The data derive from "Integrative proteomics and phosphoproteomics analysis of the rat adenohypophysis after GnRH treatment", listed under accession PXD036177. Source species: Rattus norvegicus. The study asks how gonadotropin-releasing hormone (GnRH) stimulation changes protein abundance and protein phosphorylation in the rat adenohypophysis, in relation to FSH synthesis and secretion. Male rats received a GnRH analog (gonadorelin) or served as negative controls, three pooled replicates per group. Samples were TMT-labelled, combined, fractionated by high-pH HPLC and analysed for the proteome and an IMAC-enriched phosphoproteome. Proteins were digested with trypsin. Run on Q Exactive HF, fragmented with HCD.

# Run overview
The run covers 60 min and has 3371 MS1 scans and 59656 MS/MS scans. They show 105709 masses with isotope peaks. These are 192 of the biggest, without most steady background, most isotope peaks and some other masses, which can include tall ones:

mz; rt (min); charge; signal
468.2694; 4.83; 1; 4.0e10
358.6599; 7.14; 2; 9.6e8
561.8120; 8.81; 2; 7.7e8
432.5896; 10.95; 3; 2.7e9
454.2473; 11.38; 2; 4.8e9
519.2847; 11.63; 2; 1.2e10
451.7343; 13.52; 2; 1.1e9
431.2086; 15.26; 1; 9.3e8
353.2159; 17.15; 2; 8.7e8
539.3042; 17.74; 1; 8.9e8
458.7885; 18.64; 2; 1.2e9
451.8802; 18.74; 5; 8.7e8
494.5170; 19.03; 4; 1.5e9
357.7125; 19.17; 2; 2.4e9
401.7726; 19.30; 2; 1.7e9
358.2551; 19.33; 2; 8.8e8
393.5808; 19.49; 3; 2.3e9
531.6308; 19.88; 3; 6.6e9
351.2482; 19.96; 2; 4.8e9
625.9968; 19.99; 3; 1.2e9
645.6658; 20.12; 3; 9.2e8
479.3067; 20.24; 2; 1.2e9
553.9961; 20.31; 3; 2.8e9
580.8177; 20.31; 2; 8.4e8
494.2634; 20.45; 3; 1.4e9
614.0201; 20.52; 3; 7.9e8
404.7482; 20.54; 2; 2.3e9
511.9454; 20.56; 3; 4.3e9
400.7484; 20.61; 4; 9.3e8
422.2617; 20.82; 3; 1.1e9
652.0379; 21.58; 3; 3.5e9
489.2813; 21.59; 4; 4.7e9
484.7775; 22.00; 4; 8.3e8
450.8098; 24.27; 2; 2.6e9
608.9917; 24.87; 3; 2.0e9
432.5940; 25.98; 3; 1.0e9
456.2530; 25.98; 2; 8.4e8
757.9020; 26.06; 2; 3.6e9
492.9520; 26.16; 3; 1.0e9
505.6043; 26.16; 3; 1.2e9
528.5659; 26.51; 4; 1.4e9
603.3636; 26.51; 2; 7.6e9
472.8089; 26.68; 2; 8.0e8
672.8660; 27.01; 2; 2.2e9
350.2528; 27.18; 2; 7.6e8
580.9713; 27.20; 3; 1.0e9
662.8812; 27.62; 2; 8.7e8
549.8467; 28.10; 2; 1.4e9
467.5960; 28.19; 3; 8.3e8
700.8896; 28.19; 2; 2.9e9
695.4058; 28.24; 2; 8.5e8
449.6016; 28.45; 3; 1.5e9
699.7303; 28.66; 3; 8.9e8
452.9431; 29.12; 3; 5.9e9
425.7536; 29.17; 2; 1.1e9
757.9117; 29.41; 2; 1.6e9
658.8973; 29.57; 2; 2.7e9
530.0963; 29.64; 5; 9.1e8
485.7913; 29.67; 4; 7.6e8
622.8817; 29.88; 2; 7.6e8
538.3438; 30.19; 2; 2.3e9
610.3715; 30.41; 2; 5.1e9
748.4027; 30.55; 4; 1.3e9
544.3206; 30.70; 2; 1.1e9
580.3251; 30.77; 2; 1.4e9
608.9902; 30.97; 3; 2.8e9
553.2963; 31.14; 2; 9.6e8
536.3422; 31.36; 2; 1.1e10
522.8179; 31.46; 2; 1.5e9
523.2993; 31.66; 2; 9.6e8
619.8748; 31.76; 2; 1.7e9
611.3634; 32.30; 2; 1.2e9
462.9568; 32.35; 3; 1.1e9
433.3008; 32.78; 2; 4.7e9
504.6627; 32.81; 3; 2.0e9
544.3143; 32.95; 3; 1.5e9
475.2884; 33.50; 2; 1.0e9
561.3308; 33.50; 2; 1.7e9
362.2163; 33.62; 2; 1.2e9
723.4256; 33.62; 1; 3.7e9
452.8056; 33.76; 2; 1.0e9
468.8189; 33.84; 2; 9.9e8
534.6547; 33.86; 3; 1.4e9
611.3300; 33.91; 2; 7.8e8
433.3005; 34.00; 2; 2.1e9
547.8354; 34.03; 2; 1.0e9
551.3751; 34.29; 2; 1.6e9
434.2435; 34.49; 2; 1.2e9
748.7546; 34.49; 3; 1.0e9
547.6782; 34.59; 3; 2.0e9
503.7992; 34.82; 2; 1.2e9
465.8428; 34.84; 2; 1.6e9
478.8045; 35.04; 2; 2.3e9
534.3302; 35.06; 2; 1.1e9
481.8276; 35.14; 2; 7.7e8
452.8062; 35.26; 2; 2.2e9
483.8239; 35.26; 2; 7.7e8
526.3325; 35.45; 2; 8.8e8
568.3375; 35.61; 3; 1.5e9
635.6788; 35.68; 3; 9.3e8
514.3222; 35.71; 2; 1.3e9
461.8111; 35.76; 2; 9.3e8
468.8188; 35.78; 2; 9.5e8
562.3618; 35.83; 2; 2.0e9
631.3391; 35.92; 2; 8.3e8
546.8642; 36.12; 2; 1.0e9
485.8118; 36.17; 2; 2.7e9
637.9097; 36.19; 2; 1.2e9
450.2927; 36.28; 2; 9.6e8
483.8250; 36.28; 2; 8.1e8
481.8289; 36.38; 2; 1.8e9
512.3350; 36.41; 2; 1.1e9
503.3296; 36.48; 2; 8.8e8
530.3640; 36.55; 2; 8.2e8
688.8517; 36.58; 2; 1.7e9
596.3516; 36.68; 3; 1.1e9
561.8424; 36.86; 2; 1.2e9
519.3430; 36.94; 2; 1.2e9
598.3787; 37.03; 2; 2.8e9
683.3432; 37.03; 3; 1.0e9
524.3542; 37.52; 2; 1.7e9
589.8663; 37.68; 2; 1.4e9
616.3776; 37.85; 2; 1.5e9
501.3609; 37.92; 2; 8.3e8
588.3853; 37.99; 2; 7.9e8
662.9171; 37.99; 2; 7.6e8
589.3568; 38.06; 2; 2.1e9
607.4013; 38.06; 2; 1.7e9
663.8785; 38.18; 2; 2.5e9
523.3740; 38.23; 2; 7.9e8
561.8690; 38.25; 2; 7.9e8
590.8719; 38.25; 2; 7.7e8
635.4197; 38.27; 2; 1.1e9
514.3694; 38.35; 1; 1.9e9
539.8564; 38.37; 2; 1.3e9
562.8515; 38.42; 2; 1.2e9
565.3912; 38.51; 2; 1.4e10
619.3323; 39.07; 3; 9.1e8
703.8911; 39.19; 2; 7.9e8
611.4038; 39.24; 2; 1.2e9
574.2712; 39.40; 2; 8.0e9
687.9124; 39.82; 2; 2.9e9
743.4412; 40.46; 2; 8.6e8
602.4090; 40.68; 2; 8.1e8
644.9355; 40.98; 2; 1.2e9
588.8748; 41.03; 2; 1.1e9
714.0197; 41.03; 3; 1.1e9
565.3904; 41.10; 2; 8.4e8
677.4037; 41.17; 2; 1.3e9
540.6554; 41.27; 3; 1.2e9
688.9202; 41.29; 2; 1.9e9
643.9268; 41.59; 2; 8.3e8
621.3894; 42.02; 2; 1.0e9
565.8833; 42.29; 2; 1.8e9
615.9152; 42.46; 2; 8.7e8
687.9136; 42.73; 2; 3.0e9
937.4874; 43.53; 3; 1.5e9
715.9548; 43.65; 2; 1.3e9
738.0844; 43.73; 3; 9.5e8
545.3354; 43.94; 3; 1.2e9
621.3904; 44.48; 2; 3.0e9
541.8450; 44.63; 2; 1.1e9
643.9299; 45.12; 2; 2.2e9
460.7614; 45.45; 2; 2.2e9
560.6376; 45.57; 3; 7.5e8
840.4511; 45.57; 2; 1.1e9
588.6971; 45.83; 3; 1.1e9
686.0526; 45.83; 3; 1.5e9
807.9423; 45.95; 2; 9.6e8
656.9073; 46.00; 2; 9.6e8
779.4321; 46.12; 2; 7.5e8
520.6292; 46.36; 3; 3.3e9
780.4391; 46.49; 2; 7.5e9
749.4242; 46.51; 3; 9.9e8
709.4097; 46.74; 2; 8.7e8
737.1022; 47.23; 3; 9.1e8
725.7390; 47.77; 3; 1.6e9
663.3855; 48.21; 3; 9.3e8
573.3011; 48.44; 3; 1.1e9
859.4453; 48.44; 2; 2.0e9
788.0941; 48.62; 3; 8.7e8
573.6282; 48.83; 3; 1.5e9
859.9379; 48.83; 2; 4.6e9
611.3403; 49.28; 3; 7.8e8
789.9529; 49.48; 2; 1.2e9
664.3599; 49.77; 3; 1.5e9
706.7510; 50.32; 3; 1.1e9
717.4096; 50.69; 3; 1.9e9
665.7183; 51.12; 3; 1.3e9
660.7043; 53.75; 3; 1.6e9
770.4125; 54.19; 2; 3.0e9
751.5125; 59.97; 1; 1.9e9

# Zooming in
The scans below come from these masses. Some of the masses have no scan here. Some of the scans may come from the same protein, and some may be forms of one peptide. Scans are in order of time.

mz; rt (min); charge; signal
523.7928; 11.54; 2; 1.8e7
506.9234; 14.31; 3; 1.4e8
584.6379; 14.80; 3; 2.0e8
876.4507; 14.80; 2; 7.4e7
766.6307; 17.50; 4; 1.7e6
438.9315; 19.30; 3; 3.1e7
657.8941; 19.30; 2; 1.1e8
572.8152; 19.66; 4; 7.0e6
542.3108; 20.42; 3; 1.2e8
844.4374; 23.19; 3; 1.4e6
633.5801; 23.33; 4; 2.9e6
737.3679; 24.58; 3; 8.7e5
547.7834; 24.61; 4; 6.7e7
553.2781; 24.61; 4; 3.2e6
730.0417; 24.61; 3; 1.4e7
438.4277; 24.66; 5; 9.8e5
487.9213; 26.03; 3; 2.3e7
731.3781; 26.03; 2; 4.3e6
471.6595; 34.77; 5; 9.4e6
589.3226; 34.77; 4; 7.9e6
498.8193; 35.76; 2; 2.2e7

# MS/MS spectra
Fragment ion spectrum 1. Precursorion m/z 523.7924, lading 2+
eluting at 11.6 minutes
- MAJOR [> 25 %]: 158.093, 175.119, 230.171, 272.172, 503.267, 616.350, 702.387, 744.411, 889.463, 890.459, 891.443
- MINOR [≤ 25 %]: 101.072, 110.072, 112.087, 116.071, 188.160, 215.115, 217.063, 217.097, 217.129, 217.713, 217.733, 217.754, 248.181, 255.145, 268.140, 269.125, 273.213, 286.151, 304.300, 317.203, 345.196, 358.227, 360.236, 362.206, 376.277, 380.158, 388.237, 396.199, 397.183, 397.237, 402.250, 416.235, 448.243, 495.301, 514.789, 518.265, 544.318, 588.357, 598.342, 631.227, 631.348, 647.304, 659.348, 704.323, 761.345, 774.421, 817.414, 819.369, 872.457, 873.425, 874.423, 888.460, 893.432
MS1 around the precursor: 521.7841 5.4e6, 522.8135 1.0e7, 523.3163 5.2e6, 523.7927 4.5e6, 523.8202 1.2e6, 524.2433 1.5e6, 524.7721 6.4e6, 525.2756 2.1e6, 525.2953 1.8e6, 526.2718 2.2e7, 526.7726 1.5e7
Fragment ions:
101.072 → immonium Q
112.087 → immonium R-17
158.093 → y1-17
175.119 → y1
230.171 → cleaved tag
286.151 → y2-17
317.203 → a1
345.196 → b1
388.237 → a2
416.235 → b2
503.267 → b3
514.789 → p-18^2
544.318 → y4
588.357 → a4
598.342 → b4-18
616.350 → b4
631.348 → y5
702.387 → y6
744.411 → b5
872.457 → b6
Interpretation: [TMT6plex]-DASLQQR - very high
Further peaks fit a co-eluting peptide: [TMT6plex]-C[Carbamidomethyl]QEGLGR [z=2] - b3 647.304, y6 659.348, b4 704.323, b6 874.423

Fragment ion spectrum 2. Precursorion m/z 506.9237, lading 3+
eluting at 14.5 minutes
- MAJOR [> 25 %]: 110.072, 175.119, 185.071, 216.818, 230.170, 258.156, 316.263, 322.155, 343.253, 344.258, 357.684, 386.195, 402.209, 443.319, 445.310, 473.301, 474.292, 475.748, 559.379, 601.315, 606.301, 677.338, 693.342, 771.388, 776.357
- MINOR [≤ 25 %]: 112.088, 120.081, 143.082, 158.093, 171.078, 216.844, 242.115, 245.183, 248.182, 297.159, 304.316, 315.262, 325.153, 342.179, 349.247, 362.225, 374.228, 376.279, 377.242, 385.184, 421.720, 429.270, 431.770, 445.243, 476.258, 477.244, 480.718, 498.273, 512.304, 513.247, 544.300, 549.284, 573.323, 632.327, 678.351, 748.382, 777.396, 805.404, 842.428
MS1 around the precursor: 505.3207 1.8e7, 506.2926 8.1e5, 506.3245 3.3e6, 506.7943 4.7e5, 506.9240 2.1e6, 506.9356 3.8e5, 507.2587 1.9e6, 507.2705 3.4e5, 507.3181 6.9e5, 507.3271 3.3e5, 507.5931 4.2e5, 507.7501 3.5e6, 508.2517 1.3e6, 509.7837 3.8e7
Fragment ions:
112.088 → immonium R-17
120.081 → immonium F
158.093 → y1-17
175.119 → y1
230.170 → cleaved tag
242.115 → int(P[Oxidation]GA)
374.228 → b2
385.184 → y4-17
402.209 → y4
544.300 → b4
549.284 → y5
573.323 → a5
601.315 → b5
606.301 → y6
677.338 → y7
748.382 → y8
771.388 → b7
805.404 → y9
842.428 → b8
Interpretation: [TMT6plex]-GSP[Oxidation]GGP[Oxidation]GAAGFP[Oxidation]GGR - moderate

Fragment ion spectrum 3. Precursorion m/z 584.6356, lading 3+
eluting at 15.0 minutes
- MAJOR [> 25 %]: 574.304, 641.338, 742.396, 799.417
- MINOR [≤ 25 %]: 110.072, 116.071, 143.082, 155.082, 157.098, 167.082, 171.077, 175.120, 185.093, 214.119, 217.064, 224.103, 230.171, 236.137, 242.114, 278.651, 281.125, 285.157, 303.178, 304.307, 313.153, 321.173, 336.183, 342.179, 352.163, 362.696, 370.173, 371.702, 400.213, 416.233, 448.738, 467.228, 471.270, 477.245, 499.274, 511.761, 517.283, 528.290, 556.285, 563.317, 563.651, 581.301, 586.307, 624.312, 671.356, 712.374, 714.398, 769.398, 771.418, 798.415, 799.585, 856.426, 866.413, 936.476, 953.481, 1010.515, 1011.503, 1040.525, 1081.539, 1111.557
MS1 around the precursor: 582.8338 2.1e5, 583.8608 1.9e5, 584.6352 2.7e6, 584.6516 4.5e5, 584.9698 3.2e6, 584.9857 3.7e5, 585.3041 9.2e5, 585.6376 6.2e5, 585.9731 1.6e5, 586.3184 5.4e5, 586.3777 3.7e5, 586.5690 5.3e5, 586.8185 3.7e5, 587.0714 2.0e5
Fragment ions:
143.082 → int(P[Oxidation]G-28)
155.082 → int(GP)
157.098 → int(PS-28)
167.082 → int(PS-18)
171.077 → int(P[Oxidation]G)
175.120 → y1
185.093 → int(PS)
224.103 → int(GPS-18)
230.171 → cleaved tag
236.137 → y5^2
242.114 → int(GPS)
303.178 → y3
313.153 → int(AGPS)
321.173 → y7^2
416.233 → b2
467.228 → int(PAGPSG)
471.270 → y5
477.245 → y11^2
499.274 → b3-18
517.283 → b3
528.290 → y6
574.304 → b4
624.312 → y7-17
641.338 → y7
671.356 → b5
712.374 → y8
714.398 → a6
742.396 → b6
769.398 → y9
771.418 → a7
799.417 → b7
856.426 → y10
953.481 → y11
1040.525 → b10
1081.539 → y13
1111.557 → b11
Interpretation: [TMT6plex]-GETGPAGPSGAP[Oxidation]GPAGAR - high

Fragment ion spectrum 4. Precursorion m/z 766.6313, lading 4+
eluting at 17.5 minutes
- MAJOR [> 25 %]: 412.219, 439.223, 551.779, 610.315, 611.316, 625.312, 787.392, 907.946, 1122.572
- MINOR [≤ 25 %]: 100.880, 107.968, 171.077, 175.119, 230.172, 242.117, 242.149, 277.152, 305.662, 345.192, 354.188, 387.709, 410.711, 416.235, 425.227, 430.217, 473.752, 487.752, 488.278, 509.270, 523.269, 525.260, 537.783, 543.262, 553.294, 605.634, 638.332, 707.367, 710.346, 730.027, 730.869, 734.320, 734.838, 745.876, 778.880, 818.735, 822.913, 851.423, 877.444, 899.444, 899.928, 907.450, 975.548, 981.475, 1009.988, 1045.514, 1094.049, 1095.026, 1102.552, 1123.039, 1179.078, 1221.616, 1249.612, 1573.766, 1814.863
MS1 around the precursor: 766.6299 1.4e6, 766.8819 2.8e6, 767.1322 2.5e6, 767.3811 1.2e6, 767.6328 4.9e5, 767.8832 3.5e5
Fragment ions: -
Interpretation: unidentified

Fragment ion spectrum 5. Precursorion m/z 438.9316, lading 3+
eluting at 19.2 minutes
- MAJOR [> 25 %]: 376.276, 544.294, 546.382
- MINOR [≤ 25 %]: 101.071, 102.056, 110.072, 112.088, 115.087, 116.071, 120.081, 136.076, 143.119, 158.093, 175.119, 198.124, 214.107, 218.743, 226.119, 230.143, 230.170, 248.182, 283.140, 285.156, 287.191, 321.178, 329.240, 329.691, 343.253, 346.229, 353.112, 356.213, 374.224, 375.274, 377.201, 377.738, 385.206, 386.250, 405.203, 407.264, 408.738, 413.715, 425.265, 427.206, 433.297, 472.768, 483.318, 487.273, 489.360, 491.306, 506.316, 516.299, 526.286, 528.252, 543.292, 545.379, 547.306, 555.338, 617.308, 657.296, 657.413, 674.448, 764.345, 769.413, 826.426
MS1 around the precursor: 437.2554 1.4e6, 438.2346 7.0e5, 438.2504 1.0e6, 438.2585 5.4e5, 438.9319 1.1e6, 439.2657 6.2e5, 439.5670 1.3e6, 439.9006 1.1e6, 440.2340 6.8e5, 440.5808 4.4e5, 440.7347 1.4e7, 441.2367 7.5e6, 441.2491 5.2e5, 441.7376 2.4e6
Fragment ions:
101.071 → immonium Q
198.124 → int(PQ-28)
226.119 → int(PQ)
230.170 → cleaved tag
283.140 → int(GPQ)
287.191 → b1
346.229 → a2
356.213 → b2-18
374.224 → b2
376.276 → y1
377.738 → y5-17^2
386.250 → y5^2
487.273 → b3
489.360 → y2
516.299 → a4
526.286 → b4-18
544.294 → b4
546.382 → y3
657.413 → y4-17
674.448 → y4
826.426 → b7
Interpretation: [TMT6plex]-GSP[Oxidation]GPQGIK[TMT6plex] - high

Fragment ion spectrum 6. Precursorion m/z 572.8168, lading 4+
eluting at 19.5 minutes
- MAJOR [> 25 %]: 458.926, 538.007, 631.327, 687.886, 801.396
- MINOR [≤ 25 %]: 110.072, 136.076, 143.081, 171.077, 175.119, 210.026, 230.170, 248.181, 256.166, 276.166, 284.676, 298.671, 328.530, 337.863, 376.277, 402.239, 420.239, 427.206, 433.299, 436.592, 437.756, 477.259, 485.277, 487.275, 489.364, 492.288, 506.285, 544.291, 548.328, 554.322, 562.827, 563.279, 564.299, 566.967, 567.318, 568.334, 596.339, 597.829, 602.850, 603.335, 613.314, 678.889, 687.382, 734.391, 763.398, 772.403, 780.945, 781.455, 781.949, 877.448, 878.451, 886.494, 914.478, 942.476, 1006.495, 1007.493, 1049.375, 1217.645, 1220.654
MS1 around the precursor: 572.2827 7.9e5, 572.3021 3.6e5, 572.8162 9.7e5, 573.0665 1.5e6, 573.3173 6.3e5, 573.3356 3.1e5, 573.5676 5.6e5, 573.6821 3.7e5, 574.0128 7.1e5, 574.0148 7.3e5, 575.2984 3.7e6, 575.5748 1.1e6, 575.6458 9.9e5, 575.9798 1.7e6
Fragment ions:
143.081 → int(P[Oxidation]G-28)
171.077 → int(P[Oxidation]G)
230.170 → cleaved tag
376.277 → y1
402.239 → y7^3
433.299 → y2
458.926 → y9^3
487.275 → b3
544.291 → b4
548.328 → y3
602.850 → y7^2
603.335 → a5
613.314 → b5-18
631.327 → b5
678.889 → y9-18^2
687.886 → y9^2
734.391 → y5
772.403 → int(P[Oxidation]K[TMT6plex]GED)
801.396 → b7
914.478 → b8
Interpretation: [TMT6plex]-GEAGSP[Oxidation]GIP[Oxidation]GP[Oxidation]K[TMT6plex]GEDGK[TMT6plex] - moderate

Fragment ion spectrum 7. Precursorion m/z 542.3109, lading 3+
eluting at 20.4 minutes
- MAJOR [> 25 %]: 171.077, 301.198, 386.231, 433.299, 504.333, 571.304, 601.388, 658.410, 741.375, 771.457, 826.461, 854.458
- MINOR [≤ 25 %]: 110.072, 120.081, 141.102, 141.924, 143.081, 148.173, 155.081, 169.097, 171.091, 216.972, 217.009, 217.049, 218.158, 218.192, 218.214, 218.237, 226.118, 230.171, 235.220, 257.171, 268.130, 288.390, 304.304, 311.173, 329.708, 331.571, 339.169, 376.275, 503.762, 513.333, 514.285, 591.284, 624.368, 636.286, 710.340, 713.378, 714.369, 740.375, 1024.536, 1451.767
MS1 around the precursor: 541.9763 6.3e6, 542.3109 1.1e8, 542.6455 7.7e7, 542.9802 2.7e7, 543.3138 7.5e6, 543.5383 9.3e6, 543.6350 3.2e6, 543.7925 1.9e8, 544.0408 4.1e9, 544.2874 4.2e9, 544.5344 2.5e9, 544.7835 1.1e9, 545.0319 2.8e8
Fragment ions:
141.102 → int(PA-28)
143.081 → int(GP[Oxidation]-28)
155.081 → int(GP)
169.097 → int(PA)
171.077 → int(GP[Oxidation])
226.118 → int(GPA)
230.171 → cleaved tag
268.130 → int(P[Oxidation]GP)
301.198 → y4^2
329.708 → y5^2
339.169 → int(P[Oxidation]GPA)
376.275 → y1
386.231 → y6^2
433.299 → y2
504.333 → y3
514.285 → b4
571.304 → b5
601.388 → y4
658.410 → y5
713.378 → a7
741.375 → b7
771.457 → y6
826.461 → a8
854.458 → b8
1024.536 → b10
Interpretation: [TMT6plex]-GGP[Oxidation]GGP[Oxidation]GLP[Oxidation]GPAGK[TMT6plex] - very low

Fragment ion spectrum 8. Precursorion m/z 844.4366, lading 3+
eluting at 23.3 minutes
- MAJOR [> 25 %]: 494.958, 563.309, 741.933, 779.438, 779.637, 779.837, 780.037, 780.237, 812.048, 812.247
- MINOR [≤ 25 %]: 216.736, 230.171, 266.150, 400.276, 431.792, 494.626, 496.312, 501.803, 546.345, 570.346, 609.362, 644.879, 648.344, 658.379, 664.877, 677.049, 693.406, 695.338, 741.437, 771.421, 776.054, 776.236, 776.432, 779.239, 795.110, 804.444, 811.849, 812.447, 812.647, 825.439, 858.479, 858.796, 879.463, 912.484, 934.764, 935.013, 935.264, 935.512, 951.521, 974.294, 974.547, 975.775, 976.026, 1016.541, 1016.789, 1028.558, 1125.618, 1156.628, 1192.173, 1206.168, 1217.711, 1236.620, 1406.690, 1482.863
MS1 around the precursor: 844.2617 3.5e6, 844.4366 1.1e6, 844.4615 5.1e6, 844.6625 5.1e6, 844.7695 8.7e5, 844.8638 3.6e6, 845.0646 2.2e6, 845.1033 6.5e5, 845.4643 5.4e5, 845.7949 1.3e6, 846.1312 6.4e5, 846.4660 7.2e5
Fragment ions:
230.171 → cleaved tag
400.276 → b2
546.345 → y3
563.309 → y10^2
570.346 → b4
648.344 → y12^2
1028.558 → y9
1125.618 → y10
1236.620 → b11
1406.690 → b13
Interpretation: [TMT6plex]-GLP[Oxidation]GPP[Oxidation]GNNGNP[Oxidation]GPP[Oxidation]GPSGAP[Oxidation]GK[TMT6plex] - very low

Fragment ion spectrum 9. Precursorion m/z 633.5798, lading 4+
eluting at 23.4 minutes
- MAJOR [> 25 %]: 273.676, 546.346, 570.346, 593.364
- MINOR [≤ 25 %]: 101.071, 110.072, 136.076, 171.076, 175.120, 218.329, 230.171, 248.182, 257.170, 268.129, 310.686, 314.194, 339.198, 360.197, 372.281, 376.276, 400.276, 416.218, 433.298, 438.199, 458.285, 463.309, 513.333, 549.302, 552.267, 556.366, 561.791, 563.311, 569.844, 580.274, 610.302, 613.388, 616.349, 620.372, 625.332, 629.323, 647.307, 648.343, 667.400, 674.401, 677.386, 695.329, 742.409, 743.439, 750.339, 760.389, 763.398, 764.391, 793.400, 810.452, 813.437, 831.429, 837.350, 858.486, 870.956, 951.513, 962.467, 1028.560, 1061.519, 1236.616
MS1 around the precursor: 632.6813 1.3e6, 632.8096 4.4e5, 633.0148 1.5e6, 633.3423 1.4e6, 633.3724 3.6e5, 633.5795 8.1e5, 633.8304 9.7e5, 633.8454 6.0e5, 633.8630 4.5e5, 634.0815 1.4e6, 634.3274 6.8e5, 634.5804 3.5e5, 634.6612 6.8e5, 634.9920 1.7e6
Fragment ions:
171.076 → int(P[Oxidation]G)
230.171 → cleaved tag
268.129 → int(P[Oxidation]GP)
273.676 → y3^2
372.281 → a2
376.276 → y1
400.276 → b2
433.298 → y2
438.199 → int(P[Oxidation]GPP[Oxidation]G)
546.346 → y3
563.311 → y10^2
570.346 → b4
629.323 → p-17^4
648.343 → y12^2
667.400 → b5
674.401 → y5
858.486 → y7
951.513 → b8
1028.560 → y9
1236.616 → b11
Interpretation: [TMT6plex]-GLP[Oxidation]GPP[Oxidation]GNNGNP[Oxidation]GPP[Oxidation]GPSGAP[Oxidation]GK[TMT6plex] - moderate

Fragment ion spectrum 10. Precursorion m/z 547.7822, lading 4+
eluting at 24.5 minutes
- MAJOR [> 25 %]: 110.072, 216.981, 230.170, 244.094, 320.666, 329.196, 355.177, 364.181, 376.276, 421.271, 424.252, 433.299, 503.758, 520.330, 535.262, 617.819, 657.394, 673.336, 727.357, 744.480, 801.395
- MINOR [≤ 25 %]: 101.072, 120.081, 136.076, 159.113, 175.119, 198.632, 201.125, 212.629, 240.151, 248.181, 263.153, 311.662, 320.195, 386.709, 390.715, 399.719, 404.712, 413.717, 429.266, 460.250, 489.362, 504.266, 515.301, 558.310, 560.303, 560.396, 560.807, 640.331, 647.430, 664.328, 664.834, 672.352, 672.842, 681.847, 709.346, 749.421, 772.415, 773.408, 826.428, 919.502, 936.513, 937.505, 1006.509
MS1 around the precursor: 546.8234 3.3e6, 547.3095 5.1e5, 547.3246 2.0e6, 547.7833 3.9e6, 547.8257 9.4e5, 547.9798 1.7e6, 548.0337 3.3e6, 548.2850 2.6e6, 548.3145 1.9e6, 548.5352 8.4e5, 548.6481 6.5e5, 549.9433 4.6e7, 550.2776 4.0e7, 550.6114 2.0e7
Fragment ions:
101.072 → immonium Q
110.072 → immonium H
120.081 → immonium F
201.125 → int(IS)
212.629 → b2^2
230.170 → cleaved tag
244.094 → int(QD)
263.153 → b3^2
311.662 → b4-18^2
320.195 → y4-18^2
320.666 → b4^2
329.196 → y4^2
355.177 → b5-18^2
364.181 → b5^2
376.276 → y1
386.709 → y5^2
404.712 → b6-18^2
413.717 → b6^2
424.252 → b2
433.299 → y2
460.250 → y6^2
503.758 → y7^2
520.330 → y3
535.262 → b8^2
560.303 → y8^2
560.807 → y8^2 iso1
617.819 → y9^2
640.331 → b4
657.394 → y4
672.842 → y10-18^2
673.336 → y10-17^2
681.847 → y10^2
709.346 → b5-18
727.357 → b5
772.415 → y5
826.428 → b6
1006.509 → y7
Interpretation: [TMT6plex]-GHTDSVQDISFDHSGK[TMT6plex] - very high
Further peaks fit a co-eluting peptide: [TMT6plex]-QAENEPPSALK[TMT6plex] [z=3] - b2 429.266, y2 489.362, b3 558.310, y3 560.396, y4 647.430, b4 672.352, y5 744.480, b5 801.395

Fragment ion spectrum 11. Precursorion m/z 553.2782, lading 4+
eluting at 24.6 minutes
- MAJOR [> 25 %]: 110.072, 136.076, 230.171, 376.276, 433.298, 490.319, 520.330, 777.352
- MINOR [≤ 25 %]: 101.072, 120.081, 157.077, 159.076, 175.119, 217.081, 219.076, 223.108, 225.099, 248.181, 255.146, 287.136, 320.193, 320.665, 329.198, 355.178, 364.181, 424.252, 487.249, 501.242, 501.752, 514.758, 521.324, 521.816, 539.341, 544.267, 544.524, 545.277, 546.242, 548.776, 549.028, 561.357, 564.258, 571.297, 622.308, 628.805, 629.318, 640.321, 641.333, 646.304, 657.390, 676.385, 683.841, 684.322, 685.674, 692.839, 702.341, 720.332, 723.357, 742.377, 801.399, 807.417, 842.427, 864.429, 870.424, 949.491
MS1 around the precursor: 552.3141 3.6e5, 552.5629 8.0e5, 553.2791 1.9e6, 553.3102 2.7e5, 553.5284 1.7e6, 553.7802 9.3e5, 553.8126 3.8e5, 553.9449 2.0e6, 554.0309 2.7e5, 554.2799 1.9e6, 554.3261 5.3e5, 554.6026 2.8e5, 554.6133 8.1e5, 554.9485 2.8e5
Against scan 10, this peptide measures about 21.98 Da heavier. The peaks in common include scan 10's b4, b4^2, b5^2, y1, y2, y3, y4 and y4^2. Moved by the same mass, divided by the ion's charge: that scan's y7^2 to 514.758, y8^2 to 571.297, y9^2 to 628.805, y10^2 to 692.839.
Fragment ions:
101.072 → immonium Q
110.072 → immonium H
120.081 → immonium F
217.081 → int(TD)
225.099 → int(HS)
230.171 → cleaved tag
320.193 → y4-18^2
320.665 → b4^2
329.198 → y4^2
355.178 → b5-18^2
364.181 → b5^2
376.276 → y1
424.252 → b2
433.298 → y2
514.758 → y7^2
520.330 → y3
548.776 → p-18^4
549.028 → p-17^4
564.258 → b13^3
571.297 → y8^2
622.308 → b4-18
628.805 → y9^2
640.321 → b4
657.390 → y4
683.841 → y10-18^2
684.322 → y10-17^2
692.839 → y10^2
742.377 → y11^2
777.352 → b12^2
Interpretation: [TMT6plex]-GHTDSVQDISFDHSGK[TMT6plex] and a sodium ion in place of a proton (+21.982 Da), position not fixed by the fragments - high

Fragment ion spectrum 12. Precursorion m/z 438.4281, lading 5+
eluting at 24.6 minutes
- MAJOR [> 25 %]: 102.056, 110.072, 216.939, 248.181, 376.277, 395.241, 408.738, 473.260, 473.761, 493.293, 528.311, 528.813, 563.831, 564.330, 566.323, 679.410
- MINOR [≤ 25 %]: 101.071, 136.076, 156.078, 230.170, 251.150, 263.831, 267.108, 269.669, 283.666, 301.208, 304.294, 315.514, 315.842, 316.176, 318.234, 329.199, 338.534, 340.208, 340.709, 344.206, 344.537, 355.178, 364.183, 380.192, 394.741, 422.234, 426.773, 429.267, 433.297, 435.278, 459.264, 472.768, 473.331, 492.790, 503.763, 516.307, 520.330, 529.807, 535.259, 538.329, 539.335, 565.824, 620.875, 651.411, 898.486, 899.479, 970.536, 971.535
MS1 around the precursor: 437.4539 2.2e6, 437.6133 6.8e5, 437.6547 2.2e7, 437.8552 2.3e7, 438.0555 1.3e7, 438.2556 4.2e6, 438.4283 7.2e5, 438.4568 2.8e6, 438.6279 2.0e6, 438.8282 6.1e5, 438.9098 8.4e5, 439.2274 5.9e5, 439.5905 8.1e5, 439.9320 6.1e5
Same neutral mass as scan 10, in a different charge state and at about the same time. The peaks in common include scan 10's b5^2, b8^2, y1, y2, y3, y4^2 and y7^2.
Fragment ions:
101.071 → immonium Q
110.072 → immonium H
230.170 → cleaved tag
329.199 → y4^2
355.178 → b5-18^2
364.183 → b5^2
376.277 → y1
433.297 → y2
503.763 → y7^2
520.330 → y3
535.259 → b8^2
Interpretation: [TMT6plex]-GHTDSVQDISFDHSGK[TMT6plex] - high

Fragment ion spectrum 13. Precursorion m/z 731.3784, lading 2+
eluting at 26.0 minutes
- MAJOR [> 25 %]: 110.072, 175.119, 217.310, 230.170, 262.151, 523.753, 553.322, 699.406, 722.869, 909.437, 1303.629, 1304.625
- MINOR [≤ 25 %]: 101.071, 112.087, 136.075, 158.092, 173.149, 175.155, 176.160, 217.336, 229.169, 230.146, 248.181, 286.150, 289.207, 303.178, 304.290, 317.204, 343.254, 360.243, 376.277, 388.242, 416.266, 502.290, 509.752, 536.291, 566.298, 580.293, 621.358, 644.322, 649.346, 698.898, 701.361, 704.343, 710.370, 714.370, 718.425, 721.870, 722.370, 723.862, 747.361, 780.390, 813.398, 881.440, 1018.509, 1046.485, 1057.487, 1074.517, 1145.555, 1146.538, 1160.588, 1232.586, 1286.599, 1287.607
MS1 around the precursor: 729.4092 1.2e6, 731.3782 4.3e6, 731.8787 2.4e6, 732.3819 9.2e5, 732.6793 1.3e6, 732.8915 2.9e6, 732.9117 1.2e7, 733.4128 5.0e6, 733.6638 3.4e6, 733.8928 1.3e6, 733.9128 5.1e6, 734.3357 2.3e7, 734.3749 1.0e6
Fragment ions:
101.071 → immonium Q
110.072 → immonium H
112.087 → immonium R-17
158.092 → y1-17
175.119 → y1
230.170 → cleaved tag
286.150 → y2-17
289.207 → a1
303.178 → y2
317.204 → b1
360.243 → a2
388.242 → b2
416.266 → y3
502.290 → b3
523.753 → b7^2
536.291 → y4-17
553.322 → y4
580.293 → b8^2
621.358 → a4
644.322 → b9^2
649.346 → b4
722.370 → p-18^2
722.869 → p-17^2
780.390 → b5
813.398 → y6
881.440 → a6
909.437 → b6
1046.485 → b7
1057.487 → y8-17
1074.517 → y8
1145.555 → y9
Interpretation: [TMT6plex]-SANFMEHIQR - very high

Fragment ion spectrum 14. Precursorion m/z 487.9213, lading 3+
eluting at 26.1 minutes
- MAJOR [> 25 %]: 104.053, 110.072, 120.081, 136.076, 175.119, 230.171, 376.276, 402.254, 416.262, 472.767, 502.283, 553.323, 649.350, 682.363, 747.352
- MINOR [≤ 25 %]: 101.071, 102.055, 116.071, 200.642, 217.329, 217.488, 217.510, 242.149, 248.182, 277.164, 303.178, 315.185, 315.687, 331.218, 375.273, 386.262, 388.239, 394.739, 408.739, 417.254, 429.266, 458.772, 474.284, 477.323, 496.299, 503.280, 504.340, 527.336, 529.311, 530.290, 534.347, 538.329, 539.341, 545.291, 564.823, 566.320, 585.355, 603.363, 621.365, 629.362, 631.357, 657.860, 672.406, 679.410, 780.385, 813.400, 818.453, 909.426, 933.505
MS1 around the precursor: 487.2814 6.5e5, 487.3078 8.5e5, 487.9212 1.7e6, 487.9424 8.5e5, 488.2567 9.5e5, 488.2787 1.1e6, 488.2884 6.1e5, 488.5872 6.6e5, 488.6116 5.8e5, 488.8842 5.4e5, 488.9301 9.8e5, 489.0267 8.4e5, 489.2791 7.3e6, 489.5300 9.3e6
The same neutral mass as scan 13, at another charge and at about the same time. The peaks in common include that scan's b4, b5, b6, y1, y2, y3, y4 and y6.
Fragment ions:
101.071 → immonium Q
102.055 → immonium E
104.053 → immonium M
110.072 → immonium H
120.081 → immonium F
175.119 → y1
230.171 → cleaved tag
277.164 → y4^2
303.178 → y2
388.239 → b2
416.262 → y3
474.284 → a3
502.283 → b3
553.323 → y4
649.350 → b4
682.363 → y5
780.385 → b5
813.400 → y6
909.426 → b6
Interpretation: [TMT6plex]-SANFMEHIQR - very high

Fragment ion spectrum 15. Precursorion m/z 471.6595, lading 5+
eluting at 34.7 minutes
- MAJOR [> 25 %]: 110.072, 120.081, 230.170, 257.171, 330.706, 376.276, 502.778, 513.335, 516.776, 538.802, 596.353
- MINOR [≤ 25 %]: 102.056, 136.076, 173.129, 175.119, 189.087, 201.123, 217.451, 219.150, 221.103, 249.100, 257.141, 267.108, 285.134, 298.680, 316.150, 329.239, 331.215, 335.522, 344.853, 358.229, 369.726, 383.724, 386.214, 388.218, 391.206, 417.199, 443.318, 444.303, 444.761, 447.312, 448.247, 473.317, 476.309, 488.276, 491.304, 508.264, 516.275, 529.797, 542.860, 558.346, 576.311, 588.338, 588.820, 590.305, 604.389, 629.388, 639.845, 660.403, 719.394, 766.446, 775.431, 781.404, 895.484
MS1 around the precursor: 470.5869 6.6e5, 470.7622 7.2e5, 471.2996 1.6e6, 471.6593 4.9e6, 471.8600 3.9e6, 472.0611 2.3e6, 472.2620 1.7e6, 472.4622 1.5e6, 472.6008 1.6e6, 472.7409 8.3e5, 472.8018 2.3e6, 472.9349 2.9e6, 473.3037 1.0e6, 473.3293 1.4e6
Fragment ions:
102.056 → immonium E
110.072 → immonium H
120.081 → immonium F
173.129 → int(VT-28)
189.087 → int(TS)
201.123 → int(VT)
230.170 → cleaved tag
249.100 → int(HE-18)
257.141 → int(HF-28)
257.171 → y2^2
267.108 → int(HE)
285.134 → int(HF)
316.150 → int(SLD)
330.706 → y3^2
331.215 → b1
344.853 → b7^3
376.276 → y1
383.724 → b5^2
388.218 → y4^2
417.199 → int(TSLD)
444.303 → b2
444.761 → y5^2
448.247 → b6^2
488.276 → y6^2
508.264 → b7-17^2
513.335 → y2
516.776 → b7^2
529.797 → y7-18^2
538.802 → y7^2
558.346 → b3
588.338 → y8^2
590.305 → b8^2
629.388 → b4
639.845 → b9^2
660.403 → y3
766.446 → b5
775.431 → y4
895.484 → b6
Interpretation: [TMT6plex]-TLNAHEHFVTSLDFHK[TMT6plex] - very high

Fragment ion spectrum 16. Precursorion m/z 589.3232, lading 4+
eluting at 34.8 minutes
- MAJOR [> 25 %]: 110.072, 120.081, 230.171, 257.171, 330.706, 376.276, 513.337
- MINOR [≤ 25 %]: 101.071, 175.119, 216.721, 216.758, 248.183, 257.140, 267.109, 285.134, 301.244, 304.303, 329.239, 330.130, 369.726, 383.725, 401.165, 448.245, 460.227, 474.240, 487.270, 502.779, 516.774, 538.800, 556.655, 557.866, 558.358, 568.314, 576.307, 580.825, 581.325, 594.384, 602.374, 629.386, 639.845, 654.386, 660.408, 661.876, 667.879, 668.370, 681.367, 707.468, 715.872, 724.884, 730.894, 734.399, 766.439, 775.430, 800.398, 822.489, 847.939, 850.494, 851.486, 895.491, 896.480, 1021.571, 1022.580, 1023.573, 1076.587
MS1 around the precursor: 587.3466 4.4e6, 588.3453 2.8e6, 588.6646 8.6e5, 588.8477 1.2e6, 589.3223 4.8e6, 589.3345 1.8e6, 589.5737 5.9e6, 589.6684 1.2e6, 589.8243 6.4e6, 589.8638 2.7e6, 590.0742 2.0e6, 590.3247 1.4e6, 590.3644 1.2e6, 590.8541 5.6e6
Same neutral mass as scan 15, in a different charge state and at about the same time. The peaks in common include scan 15's b9^2, y1, y2, y2^2, y3, y3^2, y4 and y7^2.
Fragment ions:
110.072 → immonium H
120.081 → immonium F
230.171 → cleaved tag
257.140 → int(HF-28)
257.171 → y2^2
267.109 → int(HE)
285.134 → int(HF)
330.706 → y3^2
376.276 → y1
383.725 → b5^2
448.245 → b6^2
487.270 → y10^3
513.337 → y2
516.774 → b7^2
538.800 → y7^2
629.386 → b4
639.845 → b9^2
660.408 → y3
661.876 → y9^2
681.367 → b10-18^2
724.884 → b11-18^2
766.439 → b5
775.430 → y4
847.939 → b13^2
895.491 → b6
1076.587 → y7
Interpretation: [TMT6plex]-TLNAHEHFVTSLDFHK[TMT6plex] - very high

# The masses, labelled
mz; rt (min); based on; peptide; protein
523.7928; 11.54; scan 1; [TMT6plex]-DASLQQR; Rnf114
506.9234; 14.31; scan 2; [TMT6plex]-GSP[Oxidation]GGP[Oxidation]GAAGFP[Oxidation]GGR (uncertain); Col3a1, if the peptide is right
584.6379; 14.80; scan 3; [TMT6plex]-GETGPAGPSGAP[Oxidation]GPAGAR; Col3a1
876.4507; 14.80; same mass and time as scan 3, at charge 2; [TMT6plex]-GETGPAGPSGAP[Oxidation]GPAGAR; Col3a1
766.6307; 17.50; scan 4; unknown; -
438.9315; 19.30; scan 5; [TMT6plex]-GSP[Oxidation]GPQGIK[TMT6plex]; Col3a1
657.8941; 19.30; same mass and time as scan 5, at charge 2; [TMT6plex]-GSP[Oxidation]GPQGIK[TMT6plex]; Col3a1
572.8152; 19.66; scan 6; [TMT6plex]-GEAGSP[Oxidation]GIP[Oxidation]GP[Oxidation]K[TMT6plex]GEDGK[TMT6plex] (uncertain); Col3a1, if the peptide is right
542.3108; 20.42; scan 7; [TMT6plex]-GGP[Oxidation]GGP[Oxidation]GLP[Oxidation]GPAGK[TMT6plex] (only a guess); Col3a1, if the peptide is right
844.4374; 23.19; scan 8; [TMT6plex]-GLP[Oxidation]GPP[Oxidation]GNNGNP[Oxidation]GPP[Oxidation]GPSGAP[Oxidation]GK[TMT6plex] (only a guess); Col3a1, if the peptide is right
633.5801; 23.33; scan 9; [TMT6plex]-GLP[Oxidation]GPP[Oxidation]GNNGNP[Oxidation]GPP[Oxidation]GPSGAP[Oxidation]GK[TMT6plex] (uncertain); Col3a1, if the peptide is right
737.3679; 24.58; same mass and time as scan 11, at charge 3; [TMT6plex]-GHTDSVQDISFDHSGK[TMT6plex] with a sodium ion in place of a proton (+21.982 Da); the site is not settled; Pafah1b1
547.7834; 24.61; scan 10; [TMT6plex]-GHTDSVQDISFDHSGK[TMT6plex]; Pafah1b1
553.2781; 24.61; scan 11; [TMT6plex]-GHTDSVQDISFDHSGK[TMT6plex] and a sodium ion in place of a proton (+21.982 Da), position not fixed by the fragments; Pafah1b1
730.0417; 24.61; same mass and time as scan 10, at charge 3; [TMT6plex]-GHTDSVQDISFDHSGK[TMT6plex]; Pafah1b1
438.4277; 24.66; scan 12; [TMT6plex]-GHTDSVQDISFDHSGK[TMT6plex]; Pafah1b1
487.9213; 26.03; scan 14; [TMT6plex]-SANFMEHIQR; Rnf114
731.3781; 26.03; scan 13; [TMT6plex]-SANFMEHIQR; Rnf114
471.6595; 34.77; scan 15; [TMT6plex]-TLNAHEHFVTSLDFHK[TMT6plex]; Pafah1b1
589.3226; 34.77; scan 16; [TMT6plex]-TLNAHEHFVTSLDFHK[TMT6plex]; Pafah1b1
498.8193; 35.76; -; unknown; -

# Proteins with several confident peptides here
- Scans 1, 13 and 14: 2 peptides of E3 ubiquitin-protein ligase RNF114 (Rnf114, Q6J2U6). These scans cover residues 128-134 and 189-198 of its 229 residues.
- Scans 3 and 5: 2 peptides of Collagen alpha-1(III) chain (Col3a1, P13941). These scans cover residues 968-976 and 1064-1081 of its 1463 residues. Scans 2, 6, 7, 8 and 9 may belong here too.
- Scans 10, 11, 12, 15 and 16: 2 peptides of Platelet-activating factor acetylhydrolase IB subunit alpha (Pafah1b1, P63004). These scans cover residues 148-163 and 375-390 of its 410 residues.